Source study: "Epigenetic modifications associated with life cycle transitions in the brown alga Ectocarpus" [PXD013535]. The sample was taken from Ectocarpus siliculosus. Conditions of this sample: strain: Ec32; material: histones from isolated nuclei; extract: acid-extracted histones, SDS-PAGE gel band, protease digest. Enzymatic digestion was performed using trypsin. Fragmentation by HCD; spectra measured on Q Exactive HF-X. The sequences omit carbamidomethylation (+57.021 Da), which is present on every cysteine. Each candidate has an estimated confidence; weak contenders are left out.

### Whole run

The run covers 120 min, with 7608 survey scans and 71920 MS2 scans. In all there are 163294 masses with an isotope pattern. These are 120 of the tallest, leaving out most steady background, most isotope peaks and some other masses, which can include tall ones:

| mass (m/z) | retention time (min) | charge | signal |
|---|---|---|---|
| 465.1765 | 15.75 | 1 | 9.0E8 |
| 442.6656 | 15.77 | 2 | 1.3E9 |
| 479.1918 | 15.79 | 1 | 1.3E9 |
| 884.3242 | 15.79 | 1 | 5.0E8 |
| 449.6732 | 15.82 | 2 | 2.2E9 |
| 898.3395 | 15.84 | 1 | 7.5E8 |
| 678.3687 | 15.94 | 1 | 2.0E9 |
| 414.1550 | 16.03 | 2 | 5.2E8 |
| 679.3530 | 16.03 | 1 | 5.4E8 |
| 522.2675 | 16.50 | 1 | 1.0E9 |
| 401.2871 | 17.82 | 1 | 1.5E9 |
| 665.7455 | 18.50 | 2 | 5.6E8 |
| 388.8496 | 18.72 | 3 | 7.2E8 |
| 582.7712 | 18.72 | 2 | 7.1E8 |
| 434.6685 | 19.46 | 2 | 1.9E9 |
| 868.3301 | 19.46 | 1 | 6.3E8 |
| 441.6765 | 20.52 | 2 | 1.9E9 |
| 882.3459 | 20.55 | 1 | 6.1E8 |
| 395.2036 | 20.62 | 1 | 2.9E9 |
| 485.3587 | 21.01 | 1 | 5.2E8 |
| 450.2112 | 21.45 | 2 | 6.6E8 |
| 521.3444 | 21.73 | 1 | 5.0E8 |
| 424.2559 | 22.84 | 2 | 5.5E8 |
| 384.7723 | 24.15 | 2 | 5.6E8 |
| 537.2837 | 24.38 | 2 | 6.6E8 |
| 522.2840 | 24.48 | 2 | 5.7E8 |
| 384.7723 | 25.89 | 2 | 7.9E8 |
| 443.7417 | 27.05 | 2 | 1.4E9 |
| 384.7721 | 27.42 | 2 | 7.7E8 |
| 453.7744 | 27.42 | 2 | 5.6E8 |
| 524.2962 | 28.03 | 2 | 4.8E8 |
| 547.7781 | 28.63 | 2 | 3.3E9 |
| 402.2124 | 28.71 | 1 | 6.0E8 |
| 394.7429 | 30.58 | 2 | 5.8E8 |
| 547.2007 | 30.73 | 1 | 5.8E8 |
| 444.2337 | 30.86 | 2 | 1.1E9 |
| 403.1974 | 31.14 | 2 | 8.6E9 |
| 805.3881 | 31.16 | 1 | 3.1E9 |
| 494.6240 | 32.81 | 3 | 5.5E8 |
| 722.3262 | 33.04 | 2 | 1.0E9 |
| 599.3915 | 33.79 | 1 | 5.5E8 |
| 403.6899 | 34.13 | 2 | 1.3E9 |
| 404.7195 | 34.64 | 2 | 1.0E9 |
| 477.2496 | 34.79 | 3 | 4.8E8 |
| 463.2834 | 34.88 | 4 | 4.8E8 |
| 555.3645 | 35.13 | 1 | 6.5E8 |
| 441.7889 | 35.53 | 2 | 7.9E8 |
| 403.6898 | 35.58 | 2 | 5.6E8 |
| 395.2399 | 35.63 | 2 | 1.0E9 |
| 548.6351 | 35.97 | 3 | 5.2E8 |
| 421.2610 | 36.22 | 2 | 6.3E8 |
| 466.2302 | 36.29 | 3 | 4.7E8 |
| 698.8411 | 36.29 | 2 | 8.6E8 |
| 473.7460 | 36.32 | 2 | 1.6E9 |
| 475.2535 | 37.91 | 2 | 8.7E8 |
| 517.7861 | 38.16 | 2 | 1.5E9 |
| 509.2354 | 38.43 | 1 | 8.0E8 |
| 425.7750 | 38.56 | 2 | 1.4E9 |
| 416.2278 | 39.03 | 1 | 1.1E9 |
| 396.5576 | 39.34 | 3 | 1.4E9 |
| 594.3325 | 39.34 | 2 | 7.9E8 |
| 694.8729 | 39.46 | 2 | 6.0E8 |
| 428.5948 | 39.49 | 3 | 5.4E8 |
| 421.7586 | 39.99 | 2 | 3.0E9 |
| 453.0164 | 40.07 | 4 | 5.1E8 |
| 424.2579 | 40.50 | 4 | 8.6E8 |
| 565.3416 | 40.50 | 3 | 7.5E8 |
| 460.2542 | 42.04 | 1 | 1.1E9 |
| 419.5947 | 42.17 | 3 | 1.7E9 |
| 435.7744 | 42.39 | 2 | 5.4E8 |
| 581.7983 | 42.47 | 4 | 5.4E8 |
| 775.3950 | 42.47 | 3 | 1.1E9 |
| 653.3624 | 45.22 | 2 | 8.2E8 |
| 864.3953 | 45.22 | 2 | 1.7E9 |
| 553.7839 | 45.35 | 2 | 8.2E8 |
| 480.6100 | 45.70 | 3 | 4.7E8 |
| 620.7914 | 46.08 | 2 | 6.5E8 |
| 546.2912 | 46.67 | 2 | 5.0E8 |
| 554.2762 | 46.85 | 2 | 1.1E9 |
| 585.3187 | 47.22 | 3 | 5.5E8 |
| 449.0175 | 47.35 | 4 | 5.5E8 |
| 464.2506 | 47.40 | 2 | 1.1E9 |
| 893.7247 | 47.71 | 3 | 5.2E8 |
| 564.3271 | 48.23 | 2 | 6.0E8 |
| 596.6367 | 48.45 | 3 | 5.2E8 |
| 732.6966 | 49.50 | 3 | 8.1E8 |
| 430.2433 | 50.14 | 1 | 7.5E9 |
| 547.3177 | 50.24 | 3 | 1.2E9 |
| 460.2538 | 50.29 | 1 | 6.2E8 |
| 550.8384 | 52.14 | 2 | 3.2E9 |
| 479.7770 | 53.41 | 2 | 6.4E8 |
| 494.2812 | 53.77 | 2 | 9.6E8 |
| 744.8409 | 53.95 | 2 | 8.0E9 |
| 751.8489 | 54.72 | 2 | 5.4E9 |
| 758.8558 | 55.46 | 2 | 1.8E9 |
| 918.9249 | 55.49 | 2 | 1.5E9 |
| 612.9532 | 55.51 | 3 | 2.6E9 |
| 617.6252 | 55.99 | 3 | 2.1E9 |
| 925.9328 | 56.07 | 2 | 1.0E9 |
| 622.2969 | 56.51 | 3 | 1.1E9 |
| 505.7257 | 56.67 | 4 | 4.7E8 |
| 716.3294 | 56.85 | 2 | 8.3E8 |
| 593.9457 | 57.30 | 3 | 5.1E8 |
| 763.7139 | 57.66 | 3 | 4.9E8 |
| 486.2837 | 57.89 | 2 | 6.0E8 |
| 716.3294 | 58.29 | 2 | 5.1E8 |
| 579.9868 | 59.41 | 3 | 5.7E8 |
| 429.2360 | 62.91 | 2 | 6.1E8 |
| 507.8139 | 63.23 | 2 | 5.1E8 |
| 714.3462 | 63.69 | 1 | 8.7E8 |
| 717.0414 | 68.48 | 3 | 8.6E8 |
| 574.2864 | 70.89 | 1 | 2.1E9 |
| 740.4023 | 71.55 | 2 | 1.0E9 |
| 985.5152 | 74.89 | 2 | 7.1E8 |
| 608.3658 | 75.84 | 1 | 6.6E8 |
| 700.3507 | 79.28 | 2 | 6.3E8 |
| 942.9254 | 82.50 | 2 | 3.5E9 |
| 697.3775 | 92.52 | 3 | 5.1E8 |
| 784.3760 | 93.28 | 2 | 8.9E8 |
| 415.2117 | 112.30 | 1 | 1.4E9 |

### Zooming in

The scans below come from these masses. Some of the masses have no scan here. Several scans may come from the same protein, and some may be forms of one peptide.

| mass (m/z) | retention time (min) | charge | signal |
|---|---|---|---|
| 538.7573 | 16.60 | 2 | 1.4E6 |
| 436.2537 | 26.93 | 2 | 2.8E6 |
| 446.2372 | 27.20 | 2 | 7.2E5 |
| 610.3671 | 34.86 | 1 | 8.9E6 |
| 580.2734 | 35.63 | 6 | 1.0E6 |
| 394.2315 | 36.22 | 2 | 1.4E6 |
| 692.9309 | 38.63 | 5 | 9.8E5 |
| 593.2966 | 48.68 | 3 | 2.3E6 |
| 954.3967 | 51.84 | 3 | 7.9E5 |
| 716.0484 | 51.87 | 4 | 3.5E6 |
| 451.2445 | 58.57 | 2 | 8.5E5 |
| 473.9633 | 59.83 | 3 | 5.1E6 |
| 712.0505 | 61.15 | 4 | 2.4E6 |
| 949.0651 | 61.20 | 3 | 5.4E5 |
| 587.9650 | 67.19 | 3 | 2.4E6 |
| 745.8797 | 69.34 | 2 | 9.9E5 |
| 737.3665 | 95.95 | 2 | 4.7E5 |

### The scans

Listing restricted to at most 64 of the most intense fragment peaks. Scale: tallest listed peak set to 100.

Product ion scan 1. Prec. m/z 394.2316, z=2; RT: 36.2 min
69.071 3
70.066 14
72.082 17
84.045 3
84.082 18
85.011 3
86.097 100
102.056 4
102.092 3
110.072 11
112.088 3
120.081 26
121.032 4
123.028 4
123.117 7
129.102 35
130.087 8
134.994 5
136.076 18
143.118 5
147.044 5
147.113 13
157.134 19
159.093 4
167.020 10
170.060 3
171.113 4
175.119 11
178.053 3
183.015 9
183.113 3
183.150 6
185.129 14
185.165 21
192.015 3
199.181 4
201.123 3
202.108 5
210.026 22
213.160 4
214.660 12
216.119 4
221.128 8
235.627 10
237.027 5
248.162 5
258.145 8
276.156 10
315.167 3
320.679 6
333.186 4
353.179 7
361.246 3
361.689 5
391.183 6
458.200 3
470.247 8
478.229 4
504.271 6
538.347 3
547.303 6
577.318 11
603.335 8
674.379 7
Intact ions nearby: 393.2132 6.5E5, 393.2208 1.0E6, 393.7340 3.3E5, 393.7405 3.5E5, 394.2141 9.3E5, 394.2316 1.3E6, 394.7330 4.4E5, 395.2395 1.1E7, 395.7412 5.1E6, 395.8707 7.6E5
Suggested sequence: IAVLDEK (prob. 99%)
Assigned peaks:
69.071 3 unassigned
70.066 14 unassigned
72.082 17 imm V
84.045 3 imm E-H2O
84.082 18 imm K-NH3
85.011 3 unassigned
86.097 100 imm L/I
102.056 4 imm E
102.092 3 unassigned
110.072 11 unassigned
112.088 3 unassigned
120.081 26 unassigned
121.032 4 unassigned
123.028 4 unassigned
123.117 7 unassigned
129.102 35 y1-H2O
130.087 8 y1-NH3
134.994 5 unassigned
136.076 18 unassigned
143.118 5 unassigned
147.044 5 unassigned
147.113 13 y1
157.134 19 a2
159.093 4 unassigned
167.020 10 unassigned
170.060 3 unassigned
171.113 4 unassigned
175.119 11 unassigned
178.053 3 unassigned
183.015 9 unassigned
183.113 3 unassigned
183.150 6 unassigned
185.129 14 b2
185.165 21 unassigned
192.015 3 unassigned
199.181 4 unassigned
201.123 3 unassigned
202.108 5 unassigned
210.026 22 unassigned
213.160 4 unassigned
214.660 12 unassigned
216.119 4 unassigned
221.128 8 unassigned
235.627 10 unassigned
237.027 5 unassigned
248.162 5 unassigned
258.145 8 y2-H2O
276.156 10 y2
315.167 3 unassigned
320.679 6 unassigned
333.186 4 unassigned
353.179 7 unassigned
361.246 3 unassigned
361.689 5 unassigned
391.183 6 y3
458.200 3 unassigned
470.247 8 unassigned
478.229 4 unassigned
504.271 6 y4
538.347 3 unassigned
547.303 6 unassigned
577.318 11 unassigned
603.335 8 y5
674.379 7 y6

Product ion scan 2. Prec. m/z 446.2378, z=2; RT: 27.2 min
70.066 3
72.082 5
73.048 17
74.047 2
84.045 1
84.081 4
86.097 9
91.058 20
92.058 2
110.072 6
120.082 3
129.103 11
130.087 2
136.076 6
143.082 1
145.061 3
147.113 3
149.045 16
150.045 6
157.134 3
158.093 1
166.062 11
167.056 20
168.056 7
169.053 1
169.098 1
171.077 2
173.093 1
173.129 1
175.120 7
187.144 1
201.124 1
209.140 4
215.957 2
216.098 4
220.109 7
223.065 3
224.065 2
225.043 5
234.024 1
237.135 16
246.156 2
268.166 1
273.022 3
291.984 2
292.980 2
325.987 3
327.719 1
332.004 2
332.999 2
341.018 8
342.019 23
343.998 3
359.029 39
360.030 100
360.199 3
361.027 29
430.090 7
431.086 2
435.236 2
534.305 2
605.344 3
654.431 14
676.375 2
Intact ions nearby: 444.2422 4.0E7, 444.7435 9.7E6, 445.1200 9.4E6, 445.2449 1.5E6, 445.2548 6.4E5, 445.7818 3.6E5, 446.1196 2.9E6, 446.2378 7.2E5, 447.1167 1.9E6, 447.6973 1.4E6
Suggested sequence: SGAAAVYPR (prob. 90%)
Assigned peaks:
70.066 3 imm P
72.082 5 imm V
73.048 17 unassigned
74.047 2 unassigned
84.045 1 unassigned
84.081 4 unassigned
86.097 9 unassigned
91.058 20 unassigned
92.058 2 unassigned
110.072 6 unassigned
120.082 3 unassigned
129.103 11 unassigned
130.087 2 unassigned
136.076 6 imm Y
143.082 1 unassigned
145.061 3 b2
147.113 3 unassigned
149.045 16 unassigned
150.045 6 unassigned
157.134 3 unassigned
158.093 1 y1-NH3
166.062 11 unassigned
167.056 20 unassigned
168.056 7 unassigned
169.053 1 unassigned
169.098 1 unassigned
171.077 2 unassigned
173.093 1 unassigned
173.129 1 unassigned
175.120 7 y1
187.144 1 unassigned
201.124 1 unassigned
209.140 4 unassigned
215.957 2 unassigned
216.098 4 b3
220.109 7 unassigned
223.065 3 unassigned
224.065 2 unassigned
225.043 5 unassigned
234.024 1 unassigned
237.135 16 unassigned
246.156 2 unassigned
268.166 1 unassigned
273.022 3 unassigned
291.984 2 unassigned
292.980 2 unassigned
325.987 3 unassigned
327.719 1 unassigned
332.004 2 unassigned
332.999 2 unassigned
341.018 8 unassigned
342.019 23 unassigned
343.998 3 unassigned
359.029 39 unassigned
360.030 100 unassigned
360.199 3 unassigned
361.027 29 unassigned
430.090 7 unassigned
431.086 2 unassigned
435.236 2 y3
534.305 2 y4
605.344 3 y5
654.431 14 unassigned
676.375 2 y6

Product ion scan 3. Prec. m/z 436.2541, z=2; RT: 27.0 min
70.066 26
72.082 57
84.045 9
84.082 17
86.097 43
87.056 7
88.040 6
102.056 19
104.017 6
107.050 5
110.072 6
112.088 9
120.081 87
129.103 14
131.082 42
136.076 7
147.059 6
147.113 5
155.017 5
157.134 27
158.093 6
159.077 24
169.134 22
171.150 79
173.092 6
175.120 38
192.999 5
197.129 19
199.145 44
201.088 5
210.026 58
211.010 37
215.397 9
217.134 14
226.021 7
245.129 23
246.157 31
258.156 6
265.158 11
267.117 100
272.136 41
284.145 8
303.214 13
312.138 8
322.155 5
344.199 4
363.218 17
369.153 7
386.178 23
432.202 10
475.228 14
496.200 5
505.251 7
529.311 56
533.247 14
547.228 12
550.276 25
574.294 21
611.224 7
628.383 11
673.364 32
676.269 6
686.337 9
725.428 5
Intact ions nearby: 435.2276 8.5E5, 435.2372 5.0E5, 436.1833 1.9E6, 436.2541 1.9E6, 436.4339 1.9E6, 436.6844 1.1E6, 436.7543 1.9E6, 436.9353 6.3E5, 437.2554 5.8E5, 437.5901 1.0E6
Suggested sequence: VVVVNDAR (prob. 99%)
Assigned peaks:
70.066 26 unassigned
72.082 57 imm V
84.045 9 unassigned
84.082 17 unassigned
86.097 43 unassigned
87.056 7 imm N
88.040 6 imm D
102.056 19 unassigned
104.017 6 unassigned
107.050 5 unassigned
110.072 6 unassigned
112.088 9 imm R-NH3
120.081 87 unassigned
129.103 14 unassigned
131.082 42 unassigned
136.076 7 unassigned
147.059 6 unassigned
147.113 5 unassigned
155.017 5 unassigned
157.134 27 unassigned
158.093 6 y1-NH3
159.077 24 unassigned
169.134 22 unassigned
171.150 79 a2
173.092 6 unassigned
175.120 38 y1
192.999 5 unassigned
197.129 19 unassigned
199.145 44 b2
201.088 5 unassigned
210.026 58 unassigned
211.010 37 unassigned
215.397 9 unassigned
217.134 14 unassigned
226.021 7 unassigned
245.129 23 unassigned
246.157 31 y2
258.156 6 unassigned
265.158 11 unassigned
267.117 100 unassigned
272.136 41 unassigned
284.145 8 unassigned
303.214 13 unassigned
312.138 8 unassigned
322.155 5 unassigned
344.199 4 unassigned
363.218 17 unassigned
369.153 7 unassigned
386.178 23 unassigned
432.202 10 unassigned
475.228 14 y4
496.200 5 unassigned
505.251 7 unassigned
529.311 56 unassigned
533.247 14 unassigned
547.228 12 unassigned
550.276 25 unassigned
574.294 21 y5
611.224 7 unassigned
628.383 11 unassigned
673.364 32 y6
676.269 6 unassigned
686.337 9 unassigned
725.428 5 unassigned

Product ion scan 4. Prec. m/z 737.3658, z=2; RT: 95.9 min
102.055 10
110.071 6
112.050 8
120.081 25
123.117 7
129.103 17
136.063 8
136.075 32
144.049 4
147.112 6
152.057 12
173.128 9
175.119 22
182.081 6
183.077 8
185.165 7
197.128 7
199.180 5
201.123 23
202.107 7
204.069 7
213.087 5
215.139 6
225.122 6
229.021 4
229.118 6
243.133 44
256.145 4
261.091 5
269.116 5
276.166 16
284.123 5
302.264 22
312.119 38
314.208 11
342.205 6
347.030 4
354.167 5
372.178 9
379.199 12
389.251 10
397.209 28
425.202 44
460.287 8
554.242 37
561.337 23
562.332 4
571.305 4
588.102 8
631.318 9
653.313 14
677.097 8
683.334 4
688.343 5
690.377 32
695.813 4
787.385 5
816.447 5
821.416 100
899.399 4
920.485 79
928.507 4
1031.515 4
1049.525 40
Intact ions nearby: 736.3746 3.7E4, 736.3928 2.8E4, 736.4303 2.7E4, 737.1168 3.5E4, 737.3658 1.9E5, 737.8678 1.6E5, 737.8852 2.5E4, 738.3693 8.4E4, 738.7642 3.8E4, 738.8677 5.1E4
Suggested sequence: [Gln->pyro-Glu]-QAELEVMETALTR (prob. 99%)
Assigned peaks:
102.055 10 imm E
110.071 6 unassigned
112.050 8 unassigned
120.081 25 unassigned
123.117 7 unassigned
129.103 17 unassigned
136.063 8 unassigned
136.075 32 unassigned
144.049 4 unassigned
147.112 6 unassigned
152.057 12 unassigned
173.128 9 unassigned
175.119 22 y1
182.081 6 unassigned
183.077 8 b2
185.165 7 unassigned
197.128 7 internal LT-H2O
199.180 5 unassigned
201.123 23 internal EV-CO
202.107 7 unassigned
204.069 7 unassigned
213.087 5 unassigned
215.139 6 internal LT
225.122 6 internal EL-H2O
229.021 4 unassigned
229.118 6 internal EV
243.133 44 internal EL
256.145 4 unassigned
261.091 5 internal ME
269.116 5 unassigned
276.166 16 y2
284.123 5 a3
302.264 22 unassigned
312.119 38 b3
314.208 11 unassigned
342.205 6 unassigned
347.030 4 unassigned
354.167 5 internal ELE-H2O
372.178 9 internal ELE
379.199 12 unassigned
389.251 10 y3
397.209 28 a4
425.202 44 b4
460.287 8 y4
554.242 37 b5
561.337 23 y5
562.332 4 unassigned
571.305 4 unassigned
588.102 8 unassigned
631.318 9 unassigned
653.313 14 b6
677.097 8 unassigned
683.334 4 unassigned
688.343 5 unassigned
690.377 32 y6
695.813 4 unassigned
787.385 5 unassigned
816.447 5 unassigned
821.416 100 y7
899.399 4 unassigned
920.485 79 y8
928.507 4 unassigned
1031.515 4 y9-H2O
1049.525 40 y9

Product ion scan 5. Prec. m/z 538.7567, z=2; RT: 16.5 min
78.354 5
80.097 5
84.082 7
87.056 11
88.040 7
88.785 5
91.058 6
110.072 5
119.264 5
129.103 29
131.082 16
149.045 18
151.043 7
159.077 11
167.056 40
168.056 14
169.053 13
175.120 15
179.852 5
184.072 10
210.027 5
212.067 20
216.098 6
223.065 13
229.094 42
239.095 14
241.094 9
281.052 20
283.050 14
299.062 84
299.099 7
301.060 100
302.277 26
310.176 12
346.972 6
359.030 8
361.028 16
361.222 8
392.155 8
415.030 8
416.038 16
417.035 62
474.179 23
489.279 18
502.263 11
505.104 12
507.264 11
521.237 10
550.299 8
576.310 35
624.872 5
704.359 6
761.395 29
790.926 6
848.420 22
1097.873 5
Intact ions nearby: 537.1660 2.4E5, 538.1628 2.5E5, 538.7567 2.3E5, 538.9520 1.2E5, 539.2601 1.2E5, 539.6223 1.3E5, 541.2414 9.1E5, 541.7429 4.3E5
Suggested sequence: NNSGQSGASVR (prob. 99%)
Assigned peaks:
78.354 5 unassigned
80.097 5 unassigned
84.082 7 unassigned
87.056 11 a1
88.040 7 unassigned
88.785 5 unassigned
91.058 6 unassigned
110.072 5 unassigned
119.264 5 unassigned
129.103 29 unassigned
131.082 16 unassigned
149.045 18 unassigned
151.043 7 unassigned
159.077 11 unassigned
167.056 40 unassigned
168.056 14 unassigned
169.053 13 unassigned
175.120 15 y1
179.852 5 unassigned
184.072 10 unassigned
210.027 5 unassigned
212.067 20 b2-NH3
216.098 6 internal SGA
223.065 13 unassigned
229.094 42 b2
239.095 14 unassigned
241.094 9 unassigned
281.052 20 unassigned
283.050 14 unassigned
299.062 84 unassigned
299.099 7 b3-NH3
301.060 100 unassigned
302.277 26 unassigned
310.176 12 unassigned
346.972 6 unassigned
359.030 8 unassigned
361.028 16 unassigned
361.222 8 y3
392.155 8 unassigned
415.030 8 unassigned
416.038 16 unassigned
417.035 62 unassigned
474.179 23 unassigned
489.279 18 y5
502.263 11 unassigned
505.104 12 unassigned
507.264 11 unassigned
521.237 10 unassigned
550.299 8 unassigned
576.310 35 y6
624.872 5 unassigned
704.359 6 y7
761.395 29 y8
790.926 6 unassigned
848.420 22 y9
1097.873 5 unassigned

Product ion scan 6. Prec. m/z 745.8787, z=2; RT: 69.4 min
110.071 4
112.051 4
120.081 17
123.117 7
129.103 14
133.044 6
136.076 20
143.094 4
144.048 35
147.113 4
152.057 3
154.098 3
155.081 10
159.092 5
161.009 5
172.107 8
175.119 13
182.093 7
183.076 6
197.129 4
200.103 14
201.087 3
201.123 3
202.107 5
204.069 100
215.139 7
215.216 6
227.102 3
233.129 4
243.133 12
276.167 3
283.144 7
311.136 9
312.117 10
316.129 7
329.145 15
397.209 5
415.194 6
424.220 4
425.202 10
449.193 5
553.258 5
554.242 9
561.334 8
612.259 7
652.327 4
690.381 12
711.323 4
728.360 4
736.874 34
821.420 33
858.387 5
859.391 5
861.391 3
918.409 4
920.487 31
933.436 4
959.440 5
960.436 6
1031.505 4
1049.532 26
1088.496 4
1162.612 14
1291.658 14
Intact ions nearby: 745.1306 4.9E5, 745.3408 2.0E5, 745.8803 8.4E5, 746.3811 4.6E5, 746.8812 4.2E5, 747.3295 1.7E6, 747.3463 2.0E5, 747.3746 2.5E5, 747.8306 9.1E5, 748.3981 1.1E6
Compared with scan 4, the neutral mass is about 17.03 Da heavier. The peaks in common include scan 4's y1, y2, y5, y6, y7, y8 and y9. Shifted by that mass: scan 4's b2 to 200.103, b3 to 329.145.
Suggested sequence: QAELEVMETALTR (prob. 99%)
Assigned peaks:
110.071 4 unassigned
112.051 4 unassigned
120.081 17 unassigned
123.117 7 unassigned
129.103 14 unassigned
133.044 6 unassigned
136.076 20 unassigned
143.094 4 unassigned
144.048 35 unassigned
147.113 4 unassigned
152.057 3 unassigned
154.098 3 unassigned
155.081 10 unassigned
159.092 5 unassigned
161.009 5 unassigned
172.107 8 a2
175.119 13 y1
182.093 7 b2-H2O
183.076 6 b2-NH3
197.129 4 internal LT-H2O
200.103 14 b2
201.087 3 internal AE
201.123 3 unassigned
202.107 5 unassigned
204.069 100 unassigned
215.139 7 internal LT
215.216 6 unassigned
227.102 3 unassigned
233.129 4 unassigned
243.133 12 internal EL
276.167 3 y2
283.144 7 unassigned
311.136 9 b3-H2O
312.117 10 b3-NH3
316.129 7 unassigned
329.145 15 b3
397.209 5 unassigned
415.194 6 unassigned
424.220 4 b4-H2O
425.202 10 b4-NH3
449.193 5 unassigned
553.258 5 b5-H2O
554.242 9 b5-NH3
561.334 8 y5
612.259 7 unassigned
652.327 4 b6-H2O
690.381 12 y6
711.323 4 unassigned
728.360 4 unassigned
736.874 34 prec-H2O++
821.420 33 y7
858.387 5 unassigned
859.391 5 unassigned
861.391 3 unassigned
918.409 4 unassigned
920.487 31 y8
933.436 4 unassigned
959.440 5 unassigned
960.436 6 unassigned
1031.505 4 unassigned
1049.532 26 y9
1088.496 4 unassigned
1162.612 14 y10
1291.658 14 y11

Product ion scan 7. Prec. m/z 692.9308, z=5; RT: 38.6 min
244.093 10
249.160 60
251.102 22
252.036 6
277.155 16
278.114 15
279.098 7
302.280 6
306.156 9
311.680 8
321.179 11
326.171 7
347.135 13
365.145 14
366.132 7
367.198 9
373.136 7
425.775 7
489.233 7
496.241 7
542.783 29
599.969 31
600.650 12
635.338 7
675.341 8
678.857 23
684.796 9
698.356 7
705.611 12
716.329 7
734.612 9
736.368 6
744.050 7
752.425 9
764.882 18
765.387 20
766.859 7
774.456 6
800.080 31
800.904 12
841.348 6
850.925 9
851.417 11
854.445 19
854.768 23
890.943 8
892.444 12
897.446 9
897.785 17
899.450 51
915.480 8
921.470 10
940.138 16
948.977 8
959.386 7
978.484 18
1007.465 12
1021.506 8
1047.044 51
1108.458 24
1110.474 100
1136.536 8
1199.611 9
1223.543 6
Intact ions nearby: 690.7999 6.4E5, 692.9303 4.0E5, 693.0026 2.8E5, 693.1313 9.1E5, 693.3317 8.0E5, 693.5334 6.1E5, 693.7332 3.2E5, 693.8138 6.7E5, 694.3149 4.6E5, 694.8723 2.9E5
Suggested sequence: GGYSYDGAEYPAHPVVPTAGDSGKPPMHPGHRR (prob. 99%)
Assigned peaks:
244.093 10 internal DGA
249.160 60 unassigned
251.102 22 internal YS
252.036 6 unassigned
277.155 16 unassigned
278.114 15 b3
279.098 7 internal YD
302.280 6 unassigned
306.156 9 internal PAH
311.680 8 y5++
321.179 11 unassigned
326.171 7 unassigned
347.135 13 b4-H2O
365.145 14 b4
366.132 7 internal SYD
367.198 9 unassigned
373.136 7 internal DGAE
425.775 7 unassigned
489.233 7 unassigned
496.241 7 unassigned
542.783 29 y9++
599.969 31 y17+++
600.650 12 unassigned
635.338 7 y11++
675.341 8 unassigned
678.857 23 y12++
684.796 9 unassigned
698.356 7 unassigned
705.611 12 unassigned
716.329 7 unassigned
734.612 9 unassigned
736.368 6 y13++
744.050 7 y21+++
752.425 9 unassigned
764.882 18 y14++
765.387 20 y14++ M+1
766.859 7 unassigned
774.456 6 unassigned
800.080 31 y23+++
800.904 12 unassigned
841.348 6 unassigned
850.925 9 y16++
851.417 11 unassigned
854.445 19 y24+++
854.768 23 unassigned
890.943 8 y17-NH3++
892.444 12 unassigned
897.446 9 y25+++
897.785 17 y25+++ M+1
899.450 51 y17++
915.480 8 unassigned
921.470 10 unassigned
940.138 16 y27+++
948.977 8 y18++
959.386 7 unassigned
978.484 18 y28+++
1007.465 12 unassigned
1021.506 8 unassigned
1047.044 51 y20++
1108.458 24 unassigned
1110.474 100 unassigned
1136.536 8 unassigned
1199.611 9 y23++
1223.543 6 unassigned

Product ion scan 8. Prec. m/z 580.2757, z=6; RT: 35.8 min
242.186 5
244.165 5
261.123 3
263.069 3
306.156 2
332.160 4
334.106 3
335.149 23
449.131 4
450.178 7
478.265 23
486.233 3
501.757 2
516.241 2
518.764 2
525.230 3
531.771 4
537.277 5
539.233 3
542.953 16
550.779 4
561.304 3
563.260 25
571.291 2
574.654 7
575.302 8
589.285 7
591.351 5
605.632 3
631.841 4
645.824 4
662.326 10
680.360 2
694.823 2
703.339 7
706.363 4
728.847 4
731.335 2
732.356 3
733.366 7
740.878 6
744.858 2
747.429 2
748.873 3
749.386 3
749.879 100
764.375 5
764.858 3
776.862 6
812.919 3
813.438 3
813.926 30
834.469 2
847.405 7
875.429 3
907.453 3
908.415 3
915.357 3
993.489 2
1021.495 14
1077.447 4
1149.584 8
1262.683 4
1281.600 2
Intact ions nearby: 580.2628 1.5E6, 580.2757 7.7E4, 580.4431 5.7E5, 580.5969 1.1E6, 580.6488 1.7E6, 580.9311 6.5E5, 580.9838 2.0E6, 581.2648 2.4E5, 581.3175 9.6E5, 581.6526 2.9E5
Relative to scan 7, this peptide measures about 15.99 Da heavier. Moved by the same mass, divided by the ion's charge: that scan's y9++ to 550.779, y17++ to 907.453, y21+++ to 749.386.
Suggested sequence: GGYSYDGAEYPAHPVVPTAGDSGKPPM[Oxidation]HPGHRR (prob. 60%)
Assigned peaks:
242.186 5 unassigned
244.165 5 unassigned
261.123 3 unassigned
263.069 3 unassigned
306.156 2 unassigned
332.160 4 unassigned
334.106 3 unassigned
335.149 23 unassigned
449.131 4 unassigned
450.178 7 unassigned
478.265 23 unassigned
486.233 3 unassigned
501.757 2 unassigned
516.241 2 unassigned
518.764 2 unassigned
525.230 3 unassigned
531.771 4 unassigned
537.277 5 unassigned
539.233 3 unassigned
542.953 16 unassigned
550.779 4 y9++
561.304 3 unassigned
563.260 25 unassigned
571.291 2 unassigned
574.654 7 unassigned
575.302 8 unassigned
589.285 7 unassigned
591.351 5 unassigned
605.632 3 unassigned
631.841 4 unassigned
645.824 4 unassigned
662.326 10 unassigned
680.360 2 unassigned
694.823 2 unassigned
703.339 7 unassigned
706.363 4 unassigned
728.847 4 unassigned
731.335 2 unassigned
732.356 3 unassigned
733.366 7 unassigned
740.878 6 unassigned
744.858 2 unassigned
747.429 2 unassigned
748.873 3 unassigned
749.386 3 y21+++
749.879 100 unassigned
764.375 5 y14-NH3++
764.858 3 unassigned
776.862 6 unassigned
812.919 3 unassigned
813.438 3 unassigned
813.926 30 unassigned
834.469 2 unassigned
847.405 7 unassigned
875.429 3 unassigned
907.453 3 y17++
908.415 3 unassigned
915.357 3 unassigned
993.489 2 unassigned
1021.495 14 unassigned
1077.447 4 unassigned
1149.584 8 unassigned
1262.683 4 unassigned
1281.600 2 unassigned
Looks chimeric with: ADM[Oxidation]DIDSKNAVIDCR/3 at m/z 580.26, with b3 = 334.106; y2 = 335.149; b4 = 449.131; y3 = 450.178; y4 = 563.260; y5 = 662.326; y6 = 733.366; y7 = 847.405; b10 = 1077.447

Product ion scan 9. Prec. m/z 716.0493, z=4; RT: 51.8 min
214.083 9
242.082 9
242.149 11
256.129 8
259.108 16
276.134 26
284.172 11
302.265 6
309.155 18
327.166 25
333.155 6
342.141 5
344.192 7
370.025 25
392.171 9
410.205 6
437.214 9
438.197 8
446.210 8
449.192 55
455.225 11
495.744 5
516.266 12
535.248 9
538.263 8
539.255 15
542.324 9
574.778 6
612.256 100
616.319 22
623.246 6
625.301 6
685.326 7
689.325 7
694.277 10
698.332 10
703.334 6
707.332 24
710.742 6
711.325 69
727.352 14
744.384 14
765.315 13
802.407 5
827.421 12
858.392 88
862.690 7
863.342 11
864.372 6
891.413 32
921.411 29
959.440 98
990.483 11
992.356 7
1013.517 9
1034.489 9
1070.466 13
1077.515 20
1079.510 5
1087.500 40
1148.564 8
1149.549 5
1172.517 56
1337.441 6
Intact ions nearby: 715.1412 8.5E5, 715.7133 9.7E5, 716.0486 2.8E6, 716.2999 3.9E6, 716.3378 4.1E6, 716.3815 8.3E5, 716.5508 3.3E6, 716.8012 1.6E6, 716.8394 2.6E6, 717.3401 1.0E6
Suggested sequence: FQGFDEHNYEDDDTASVM[Oxidation]QGFQHK (prob. 90%)
Assigned peaks:
214.083 9 unassigned
242.082 9 unassigned
242.149 11 unassigned
256.129 8 unassigned
259.108 16 b2-NH3
276.134 26 b2
284.172 11 y2
302.265 6 unassigned
309.155 18 unassigned
327.166 25 unassigned
333.155 6 b3
342.141 5 unassigned
344.192 7 unassigned
370.025 25 unassigned
392.171 9 unassigned
410.205 6 unassigned
437.214 9 unassigned
438.197 8 unassigned
446.210 8 y7++
449.192 55 unassigned
455.225 11 unassigned
495.744 5 y8++
516.266 12 unassigned
535.248 9 unassigned
538.263 8 unassigned
539.255 15 y9++
542.324 9 unassigned
574.778 6 y10++
612.256 100 unassigned
616.319 22 y5
623.246 6 unassigned
625.301 6 y11++
685.326 7 unassigned
689.325 7 unassigned
694.277 10 unassigned
698.332 10 unassigned
703.334 6 unassigned
707.332 24 unassigned
710.742 6 unassigned
711.325 69 unassigned
727.352 14 y6-NH3
744.384 14 y6
765.315 13 unassigned
802.407 5 unassigned
827.421 12 y7-CH4SO
858.392 88 unassigned
862.690 7 y22+++
863.342 11 unassigned
864.372 6 unassigned
891.413 32 y7
921.411 29 unassigned
959.440 98 unassigned
990.483 11 y8
992.356 7 unassigned
1013.517 9 y9-CH4SO
1034.489 9 unassigned
1070.466 13 unassigned
1077.515 20 y9
1079.510 5 unassigned
1087.500 40 unassigned
1148.564 8 unassigned
1149.549 5 unassigned
1172.517 56 unassigned
1337.441 6 unassigned

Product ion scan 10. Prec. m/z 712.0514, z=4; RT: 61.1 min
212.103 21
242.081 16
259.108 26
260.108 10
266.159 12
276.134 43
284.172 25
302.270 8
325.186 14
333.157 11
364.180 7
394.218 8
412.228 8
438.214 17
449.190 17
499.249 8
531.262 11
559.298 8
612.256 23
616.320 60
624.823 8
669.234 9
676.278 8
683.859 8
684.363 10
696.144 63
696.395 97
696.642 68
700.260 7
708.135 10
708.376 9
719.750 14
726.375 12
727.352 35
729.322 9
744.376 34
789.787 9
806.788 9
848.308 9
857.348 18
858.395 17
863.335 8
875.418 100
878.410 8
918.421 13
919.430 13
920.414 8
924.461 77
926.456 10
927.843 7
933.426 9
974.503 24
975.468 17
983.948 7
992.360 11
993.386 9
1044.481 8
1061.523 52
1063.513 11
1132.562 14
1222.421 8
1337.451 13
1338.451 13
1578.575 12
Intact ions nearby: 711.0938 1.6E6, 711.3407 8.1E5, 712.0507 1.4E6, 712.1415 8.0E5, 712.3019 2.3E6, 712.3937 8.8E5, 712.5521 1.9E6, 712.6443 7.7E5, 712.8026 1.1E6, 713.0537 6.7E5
Compared with scan 9, this peptide measures about 15.99 Da lighter. The peaks in common include scan 9's b2, b3, y2, y5 and y6. Shifted by that mass, divided by the ion's charge: scan 9's y7 to 875.418, y7++ to 438.214, y8 to 974.503, y9 to 1061.523, y9++ to 531.262.
Suggested sequence: FQGFDEHNYEDDDTASVMQGFQHK (prob. 99%)
Assigned peaks:
212.103 21 unassigned
242.081 16 unassigned
259.108 26 b2-NH3
260.108 10 internal MQ
266.159 12 y2-H2O
276.134 43 b2
284.172 25 y2
302.270 8 unassigned
325.186 14 unassigned
333.157 11 b3
364.180 7 y6-NH3++
394.218 8 y3-H2O
412.228 8 y3
438.214 17 y7++
449.190 17 unassigned
499.249 8 unassigned
531.262 11 y9++
559.298 8 y4
612.256 23 unassigned
616.320 60 y5
624.823 8 unassigned
669.234 9 unassigned
676.278 8 unassigned
683.859 8 unassigned
684.363 10 unassigned
696.144 63 unassigned
696.395 97 unassigned
696.642 68 unassigned
700.260 7 unassigned
708.135 10 unassigned
708.376 9 unassigned
719.750 14 unassigned
726.375 12 unassigned
727.352 35 y6-NH3
729.322 9 unassigned
744.376 34 y6
789.787 9 unassigned
806.788 9 b13++
848.308 9 b14-H2O++
857.348 18 y22+++
858.395 17 y7-NH3
863.335 8 unassigned
875.418 100 y7
878.410 8 unassigned
918.421 13 unassigned
919.430 13 unassigned
920.414 8 unassigned
924.461 77 unassigned
926.456 10 unassigned
927.843 7 b16-NH3++
933.426 9 unassigned
974.503 24 y8
975.468 17 unassigned
983.948 7 unassigned
992.360 11 unassigned
993.386 9 unassigned
1044.481 8 y9-NH3
1061.523 52 y9
1063.513 11 unassigned
1132.562 14 y10
1222.421 8 unassigned
1337.451 13 unassigned
1338.451 13 unassigned
1578.575 12 unassigned

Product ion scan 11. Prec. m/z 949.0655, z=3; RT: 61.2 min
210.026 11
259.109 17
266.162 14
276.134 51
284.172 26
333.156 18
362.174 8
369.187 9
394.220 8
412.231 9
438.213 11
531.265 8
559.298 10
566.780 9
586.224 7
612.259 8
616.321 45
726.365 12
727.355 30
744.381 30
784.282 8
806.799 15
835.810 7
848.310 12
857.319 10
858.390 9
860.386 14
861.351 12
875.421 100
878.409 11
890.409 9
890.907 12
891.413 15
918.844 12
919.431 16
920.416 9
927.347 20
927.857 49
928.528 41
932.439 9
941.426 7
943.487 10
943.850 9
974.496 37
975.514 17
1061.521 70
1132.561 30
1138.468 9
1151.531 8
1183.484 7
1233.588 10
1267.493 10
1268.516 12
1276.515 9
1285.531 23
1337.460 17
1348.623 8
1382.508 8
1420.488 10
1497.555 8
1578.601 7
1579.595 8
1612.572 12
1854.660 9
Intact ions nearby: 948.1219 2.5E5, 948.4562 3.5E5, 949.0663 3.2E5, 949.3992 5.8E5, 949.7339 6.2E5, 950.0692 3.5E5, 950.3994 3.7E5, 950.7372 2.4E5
Same neutral mass as scan 10, in a different charge state and at about the same time. Recurring here: scan 10's y5, y6, y7, y7++, y8, y9, y9++ and y10.
Suggested sequence: FQGFDEHNYEDDDTASVMQGFQHK (prob. 99%)
Assigned peaks:
210.026 11 unassigned
259.109 17 b2-NH3
266.162 14 y2-H2O
276.134 51 b2
284.172 26 y2
333.156 18 b3
362.174 8 unassigned
369.187 9 unassigned
394.220 8 y3-H2O
412.231 9 y3
438.213 11 y7++
531.265 8 y9++
559.298 10 y4
566.780 9 y10++
586.224 7 unassigned
612.259 8 unassigned
616.321 45 y5
726.365 12 unassigned
727.355 30 y6-NH3
744.381 30 y6
784.282 8 unassigned
806.799 15 b13++
835.810 7 unassigned
848.310 12 b14-H2O++
857.319 10 b14++
858.390 9 y7-NH3
860.386 14 unassigned
861.351 12 b7
875.421 100 y7
878.409 11 unassigned
890.409 9 unassigned
890.907 12 unassigned
891.413 15 unassigned
918.844 12 unassigned
919.431 16 unassigned
920.416 9 unassigned
927.347 20 b16-H2O++
927.857 49 unassigned
928.528 41 unassigned
932.439 9 unassigned
941.426 7 unassigned
943.487 10 unassigned
943.850 9 unassigned
974.496 37 y8
975.514 17 unassigned
1061.521 70 y9
1132.561 30 y10
1138.468 9 b9
1151.531 8 unassigned
1183.484 7 y20++
1233.588 10 unassigned
1267.493 10 b10
1268.516 12 unassigned
1276.515 9 y22-H2O++
1285.531 23 y22++
1337.460 17 unassigned
1348.623 8 y12
1382.508 8 unassigned
1420.488 10 unassigned
1497.555 8 b12
1578.601 7 unassigned
1579.595 8 unassigned
1612.572 12 b13
1854.660 9 b16-NH3

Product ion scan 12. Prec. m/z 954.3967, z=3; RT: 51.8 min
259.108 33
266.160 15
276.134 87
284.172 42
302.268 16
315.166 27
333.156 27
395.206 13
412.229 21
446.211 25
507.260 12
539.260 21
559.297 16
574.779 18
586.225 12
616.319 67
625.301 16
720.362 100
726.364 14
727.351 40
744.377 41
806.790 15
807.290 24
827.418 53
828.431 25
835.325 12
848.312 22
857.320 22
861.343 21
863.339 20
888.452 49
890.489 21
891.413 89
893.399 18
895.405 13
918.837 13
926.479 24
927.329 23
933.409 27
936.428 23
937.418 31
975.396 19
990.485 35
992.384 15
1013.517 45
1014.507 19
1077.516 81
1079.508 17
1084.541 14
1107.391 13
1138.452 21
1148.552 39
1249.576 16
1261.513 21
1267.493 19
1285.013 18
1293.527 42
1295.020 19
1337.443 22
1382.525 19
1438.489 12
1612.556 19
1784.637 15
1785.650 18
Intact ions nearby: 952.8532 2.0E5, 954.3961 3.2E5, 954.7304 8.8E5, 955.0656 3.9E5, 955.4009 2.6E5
The same neutral mass as scan 9, at another charge and at about the same time. Recurring here: that scan's y6, y7, y7++, y8, y9, y9++, y10++ and y11++.
Suggested sequence: FQGFDEHNYEDDDTASVM[Oxidation]QGFQHK (prob. 99%)
Assigned peaks:
259.108 33 b2-NH3
266.160 15 y2-H2O
276.134 87 b2
284.172 42 y2
302.268 16 unassigned
315.166 27 unassigned
333.156 27 b3
395.206 13 y3-NH3
412.229 21 y3
446.211 25 y7++
507.260 12 y9-CH4SO++
539.260 21 y9++
559.297 16 y4
574.779 18 y10++
586.225 12 unassigned
616.319 67 y5
625.301 16 y11++
720.362 100 unassigned
726.364 14 unassigned
727.351 40 y6-NH3
744.377 41 y6
806.790 15 b13++
807.290 24 b13++ M+1
827.418 53 y7-CH4SO
828.431 25 unassigned
835.325 12 unassigned
848.312 22 b14-H2O++
857.320 22 b14++
861.343 21 b7
863.339 20 unassigned
888.452 49 unassigned
890.489 21 unassigned
891.413 89 y7
893.399 18 unassigned
895.405 13 unassigned
918.837 13 unassigned
926.479 24 y8-CH4SO
927.329 23 unassigned
933.409 27 unassigned
936.428 23 unassigned
937.418 31 unassigned
975.396 19 b8
990.485 35 y8
992.384 15 unassigned
1013.517 45 y9-CH4SO
1014.507 19 unassigned
1077.516 81 y9
1079.508 17 unassigned
1084.541 14 unassigned
1107.391 13 unassigned
1138.452 21 b9
1148.552 39 y10
1249.576 16 unassigned
1261.513 21 unassigned
1267.493 19 b10
1285.013 18 y22-NH3++
1293.527 42 y22++
1295.020 19 unassigned
1337.443 22 unassigned
1382.525 19 b11
1438.489 12 unassigned
1612.556 19 b13
1784.637 15 unassigned
1785.650 18 unassigned

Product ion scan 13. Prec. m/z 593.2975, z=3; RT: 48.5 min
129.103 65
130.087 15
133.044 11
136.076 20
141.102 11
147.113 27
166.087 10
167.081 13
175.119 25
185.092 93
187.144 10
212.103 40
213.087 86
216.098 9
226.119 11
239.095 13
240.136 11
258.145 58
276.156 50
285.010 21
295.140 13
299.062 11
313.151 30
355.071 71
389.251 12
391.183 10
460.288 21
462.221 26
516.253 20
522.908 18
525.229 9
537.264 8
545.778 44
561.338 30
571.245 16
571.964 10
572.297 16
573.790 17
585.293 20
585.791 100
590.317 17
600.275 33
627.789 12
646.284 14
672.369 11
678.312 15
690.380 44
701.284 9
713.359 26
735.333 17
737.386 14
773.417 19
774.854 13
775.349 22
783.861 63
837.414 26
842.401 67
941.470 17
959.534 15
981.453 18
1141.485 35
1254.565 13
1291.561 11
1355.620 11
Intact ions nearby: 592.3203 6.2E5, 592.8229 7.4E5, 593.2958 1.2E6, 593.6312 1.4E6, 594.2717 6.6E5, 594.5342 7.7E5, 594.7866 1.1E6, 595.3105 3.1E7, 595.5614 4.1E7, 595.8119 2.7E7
Relative to scan 6, this peptide measures about 287.13 Da heavier. Shared peaks include that scan's y1, y5 and y6.
Suggested sequence: DRQAELEVM[Oxidation]ETALTR (prob. 99%)
Assigned peaks:
129.103 65 unassigned
130.087 15 unassigned
133.044 11 unassigned
136.076 20 unassigned
141.102 11 unassigned
147.113 27 unassigned
166.087 10 unassigned
167.081 13 unassigned
175.119 25 y1
185.092 93 unassigned
187.144 10 unassigned
212.103 40 unassigned
213.087 86 unassigned
216.098 9 unassigned
226.119 11 unassigned
239.095 13 unassigned
240.136 11 unassigned
258.145 58 unassigned
276.156 50 unassigned
285.010 21 unassigned
295.140 13 unassigned
299.062 11 unassigned
313.151 30 unassigned
355.071 71 unassigned
389.251 12 y3
391.183 10 unassigned
460.288 21 y4
462.221 26 unassigned
516.253 20 unassigned
522.908 18 unassigned
525.229 9 unassigned
537.264 8 unassigned
545.778 44 unassigned
561.338 30 y5
571.245 16 unassigned
571.964 10 prec-CH4SO+++
572.297 16 prec-CH4SO+++ M+1
573.790 17 unassigned
585.293 20 unassigned
585.791 100 unassigned
590.317 17 unassigned
600.275 33 b5
627.789 12 unassigned
646.284 14 unassigned
672.369 11 y6-H2O
678.312 15 unassigned
690.380 44 y6
701.284 9 unassigned
713.359 26 b6
735.333 17 unassigned
737.386 14 unassigned
773.417 19 y7-CH4SO
774.854 13 unassigned
775.349 22 unassigned
783.861 63 unassigned
837.414 26 y7
842.401 67 b7
941.470 17 b8
959.534 15 unassigned
981.453 18 unassigned
1141.485 35 unassigned
1254.565 13 unassigned
1291.561 11 unassigned
1355.620 11 unassigned

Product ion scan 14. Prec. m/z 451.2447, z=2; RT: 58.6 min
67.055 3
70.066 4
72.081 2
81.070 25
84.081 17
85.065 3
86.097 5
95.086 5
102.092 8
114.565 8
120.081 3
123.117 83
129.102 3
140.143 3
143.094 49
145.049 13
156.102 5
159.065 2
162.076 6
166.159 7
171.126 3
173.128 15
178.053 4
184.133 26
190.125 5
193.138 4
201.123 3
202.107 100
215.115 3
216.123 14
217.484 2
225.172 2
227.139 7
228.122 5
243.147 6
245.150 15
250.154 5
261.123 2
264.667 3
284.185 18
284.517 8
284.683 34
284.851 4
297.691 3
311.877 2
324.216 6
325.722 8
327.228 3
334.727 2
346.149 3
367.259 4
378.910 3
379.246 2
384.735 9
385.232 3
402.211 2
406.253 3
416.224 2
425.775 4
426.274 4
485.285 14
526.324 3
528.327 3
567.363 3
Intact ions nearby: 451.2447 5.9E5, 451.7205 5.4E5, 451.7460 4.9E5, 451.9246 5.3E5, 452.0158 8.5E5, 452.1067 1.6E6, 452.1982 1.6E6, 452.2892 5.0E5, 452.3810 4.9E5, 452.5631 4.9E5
Suggested sequence: no peptide assigned

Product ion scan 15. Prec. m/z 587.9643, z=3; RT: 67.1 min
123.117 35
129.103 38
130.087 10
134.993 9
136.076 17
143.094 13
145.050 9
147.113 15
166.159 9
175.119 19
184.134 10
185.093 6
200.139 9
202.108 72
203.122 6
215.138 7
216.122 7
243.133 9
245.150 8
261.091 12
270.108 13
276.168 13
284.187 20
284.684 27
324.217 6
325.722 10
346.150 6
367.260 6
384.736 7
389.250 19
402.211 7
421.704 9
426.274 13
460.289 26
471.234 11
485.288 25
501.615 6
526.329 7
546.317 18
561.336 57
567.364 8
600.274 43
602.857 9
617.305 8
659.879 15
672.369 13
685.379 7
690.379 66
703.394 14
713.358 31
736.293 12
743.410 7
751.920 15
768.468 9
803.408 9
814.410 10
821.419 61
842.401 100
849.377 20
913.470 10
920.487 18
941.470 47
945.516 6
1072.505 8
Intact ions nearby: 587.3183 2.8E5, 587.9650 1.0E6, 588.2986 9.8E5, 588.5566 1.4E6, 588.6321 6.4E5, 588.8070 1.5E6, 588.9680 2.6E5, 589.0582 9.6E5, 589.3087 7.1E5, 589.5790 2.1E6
Compared with scan 13, the neutral mass is about 16.00 Da lighter. Shared peaks include that scan's b6, b7, b8, y1, y3, y4, y5 and y6. Moved by the same mass: scan 13's y7 to 821.419.
Suggested sequence: DRQAELEVMETALTR (prob. 99%)
Assigned peaks:
123.117 35 unassigned
129.103 38 unassigned
130.087 10 unassigned
134.993 9 unassigned
136.076 17 unassigned
143.094 13 unassigned
145.050 9 unassigned
147.113 15 unassigned
166.159 9 unassigned
175.119 19 y1
184.134 10 unassigned
185.093 6 unassigned
200.139 9 unassigned
202.108 72 unassigned
203.122 6 unassigned
215.138 7 internal LT
216.122 7 unassigned
243.133 9 internal EL
245.150 8 unassigned
261.091 12 internal ME
270.108 13 unassigned
276.168 13 y2
284.187 20 unassigned
284.684 27 unassigned
324.217 6 unassigned
325.722 10 unassigned
346.150 6 unassigned
367.260 6 unassigned
384.736 7 unassigned
389.250 19 y3
402.211 7 y7-H2O++
421.704 9 b7++
426.274 13 unassigned
460.289 26 y4
471.234 11 b4
485.288 25 unassigned
501.615 6 unassigned
526.329 7 unassigned
546.317 18 unassigned
561.336 57 y5
567.364 8 unassigned
600.274 43 b5
602.857 9 unassigned
617.305 8 unassigned
659.879 15 unassigned
672.369 13 y6-H2O
685.379 7 unassigned
690.379 66 y6
703.394 14 unassigned
713.358 31 b6
736.293 12 unassigned
743.410 7 unassigned
751.920 15 unassigned
768.468 9 unassigned
803.408 9 y7-H2O
814.410 10 a7
821.419 61 y7
842.401 100 b7
849.377 20 unassigned
913.470 10 a8
920.487 18 y8
941.470 47 b8
945.516 6 unassigned
1072.505 8 b9

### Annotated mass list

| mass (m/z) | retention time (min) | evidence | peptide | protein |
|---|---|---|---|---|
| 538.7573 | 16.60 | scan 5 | NNSGQSGASVR | Cellulose synthase (UDP-forming), family GT2 (D8LMC3) |
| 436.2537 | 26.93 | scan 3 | VVVVNDAR | Cellulose synthase (UDP-forming), family GT2 (D8LMC3) |
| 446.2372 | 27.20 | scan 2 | SGAAAVYPR | Cellulose synthase (UDP-forming), family GT2 (D8LMC3) |
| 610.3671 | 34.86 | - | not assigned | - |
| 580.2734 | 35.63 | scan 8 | GGYSYDGAEYPAHPVVPTAGDSGKPPM[Oxidation]HPGHRR (uncertain) | Cellulose synthase (UDP-forming), family GT2 (D8LMC3), if the peptide is right |
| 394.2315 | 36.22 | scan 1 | IAVLDEK | Cellulose synthase (UDP-forming), family GT2 (D8LMC3) |
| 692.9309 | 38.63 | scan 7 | GGYSYDGAEYPAHPVVPTAGDSGKPPMHPGHRR | Cellulose synthase (UDP-forming), family GT2 (D8LMC3) |
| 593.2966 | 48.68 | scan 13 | DRQAELEVM[Oxidation]ETALTR | Cellulose synthase (UDP-forming), family GT2 (D8LMC3) |
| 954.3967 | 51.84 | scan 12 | FQGFDEHNYEDDDTASVM[Oxidation]QGFQHK | Cellulose synthase (UDP-forming), family GT2 (D8LMC3) |
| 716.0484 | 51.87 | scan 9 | FQGFDEHNYEDDDTASVM[Oxidation]QGFQHK | Cellulose synthase (UDP-forming), family GT2 (D8LMC3) |
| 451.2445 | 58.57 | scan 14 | not assigned | - |
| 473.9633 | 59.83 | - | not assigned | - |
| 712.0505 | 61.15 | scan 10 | FQGFDEHNYEDDDTASVMQGFQHK | Cellulose synthase (UDP-forming), family GT2 (D8LMC3) |
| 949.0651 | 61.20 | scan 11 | FQGFDEHNYEDDDTASVMQGFQHK | Cellulose synthase (UDP-forming), family GT2 (D8LMC3) |
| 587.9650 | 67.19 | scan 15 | DRQAELEVMETALTR | Cellulose synthase (UDP-forming), family GT2 (D8LMC3) |
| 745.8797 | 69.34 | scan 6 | QAELEVMETALTR | Cellulose synthase (UDP-forming), family GT2 (D8LMC3) |
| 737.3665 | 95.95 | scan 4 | [Gln->pyro-Glu]-QAELEVMETALTR | Cellulose synthase (UDP-forming), family GT2 (D8LMC3) |

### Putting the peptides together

- Scans 1, 2, 3, 4, 5, 6, 7, 9, 10, 11, 12, 13 and 15: 8 peptides of Cellulose synthase (UDP-forming), family GT2 (Esi_0004_0105, D8LMC3). These scans cover residues 300-308, 431-463, 481-515, 524-538, 958-964 and 1140-1147 of its 1536 residues. Scan 8 may belong here too.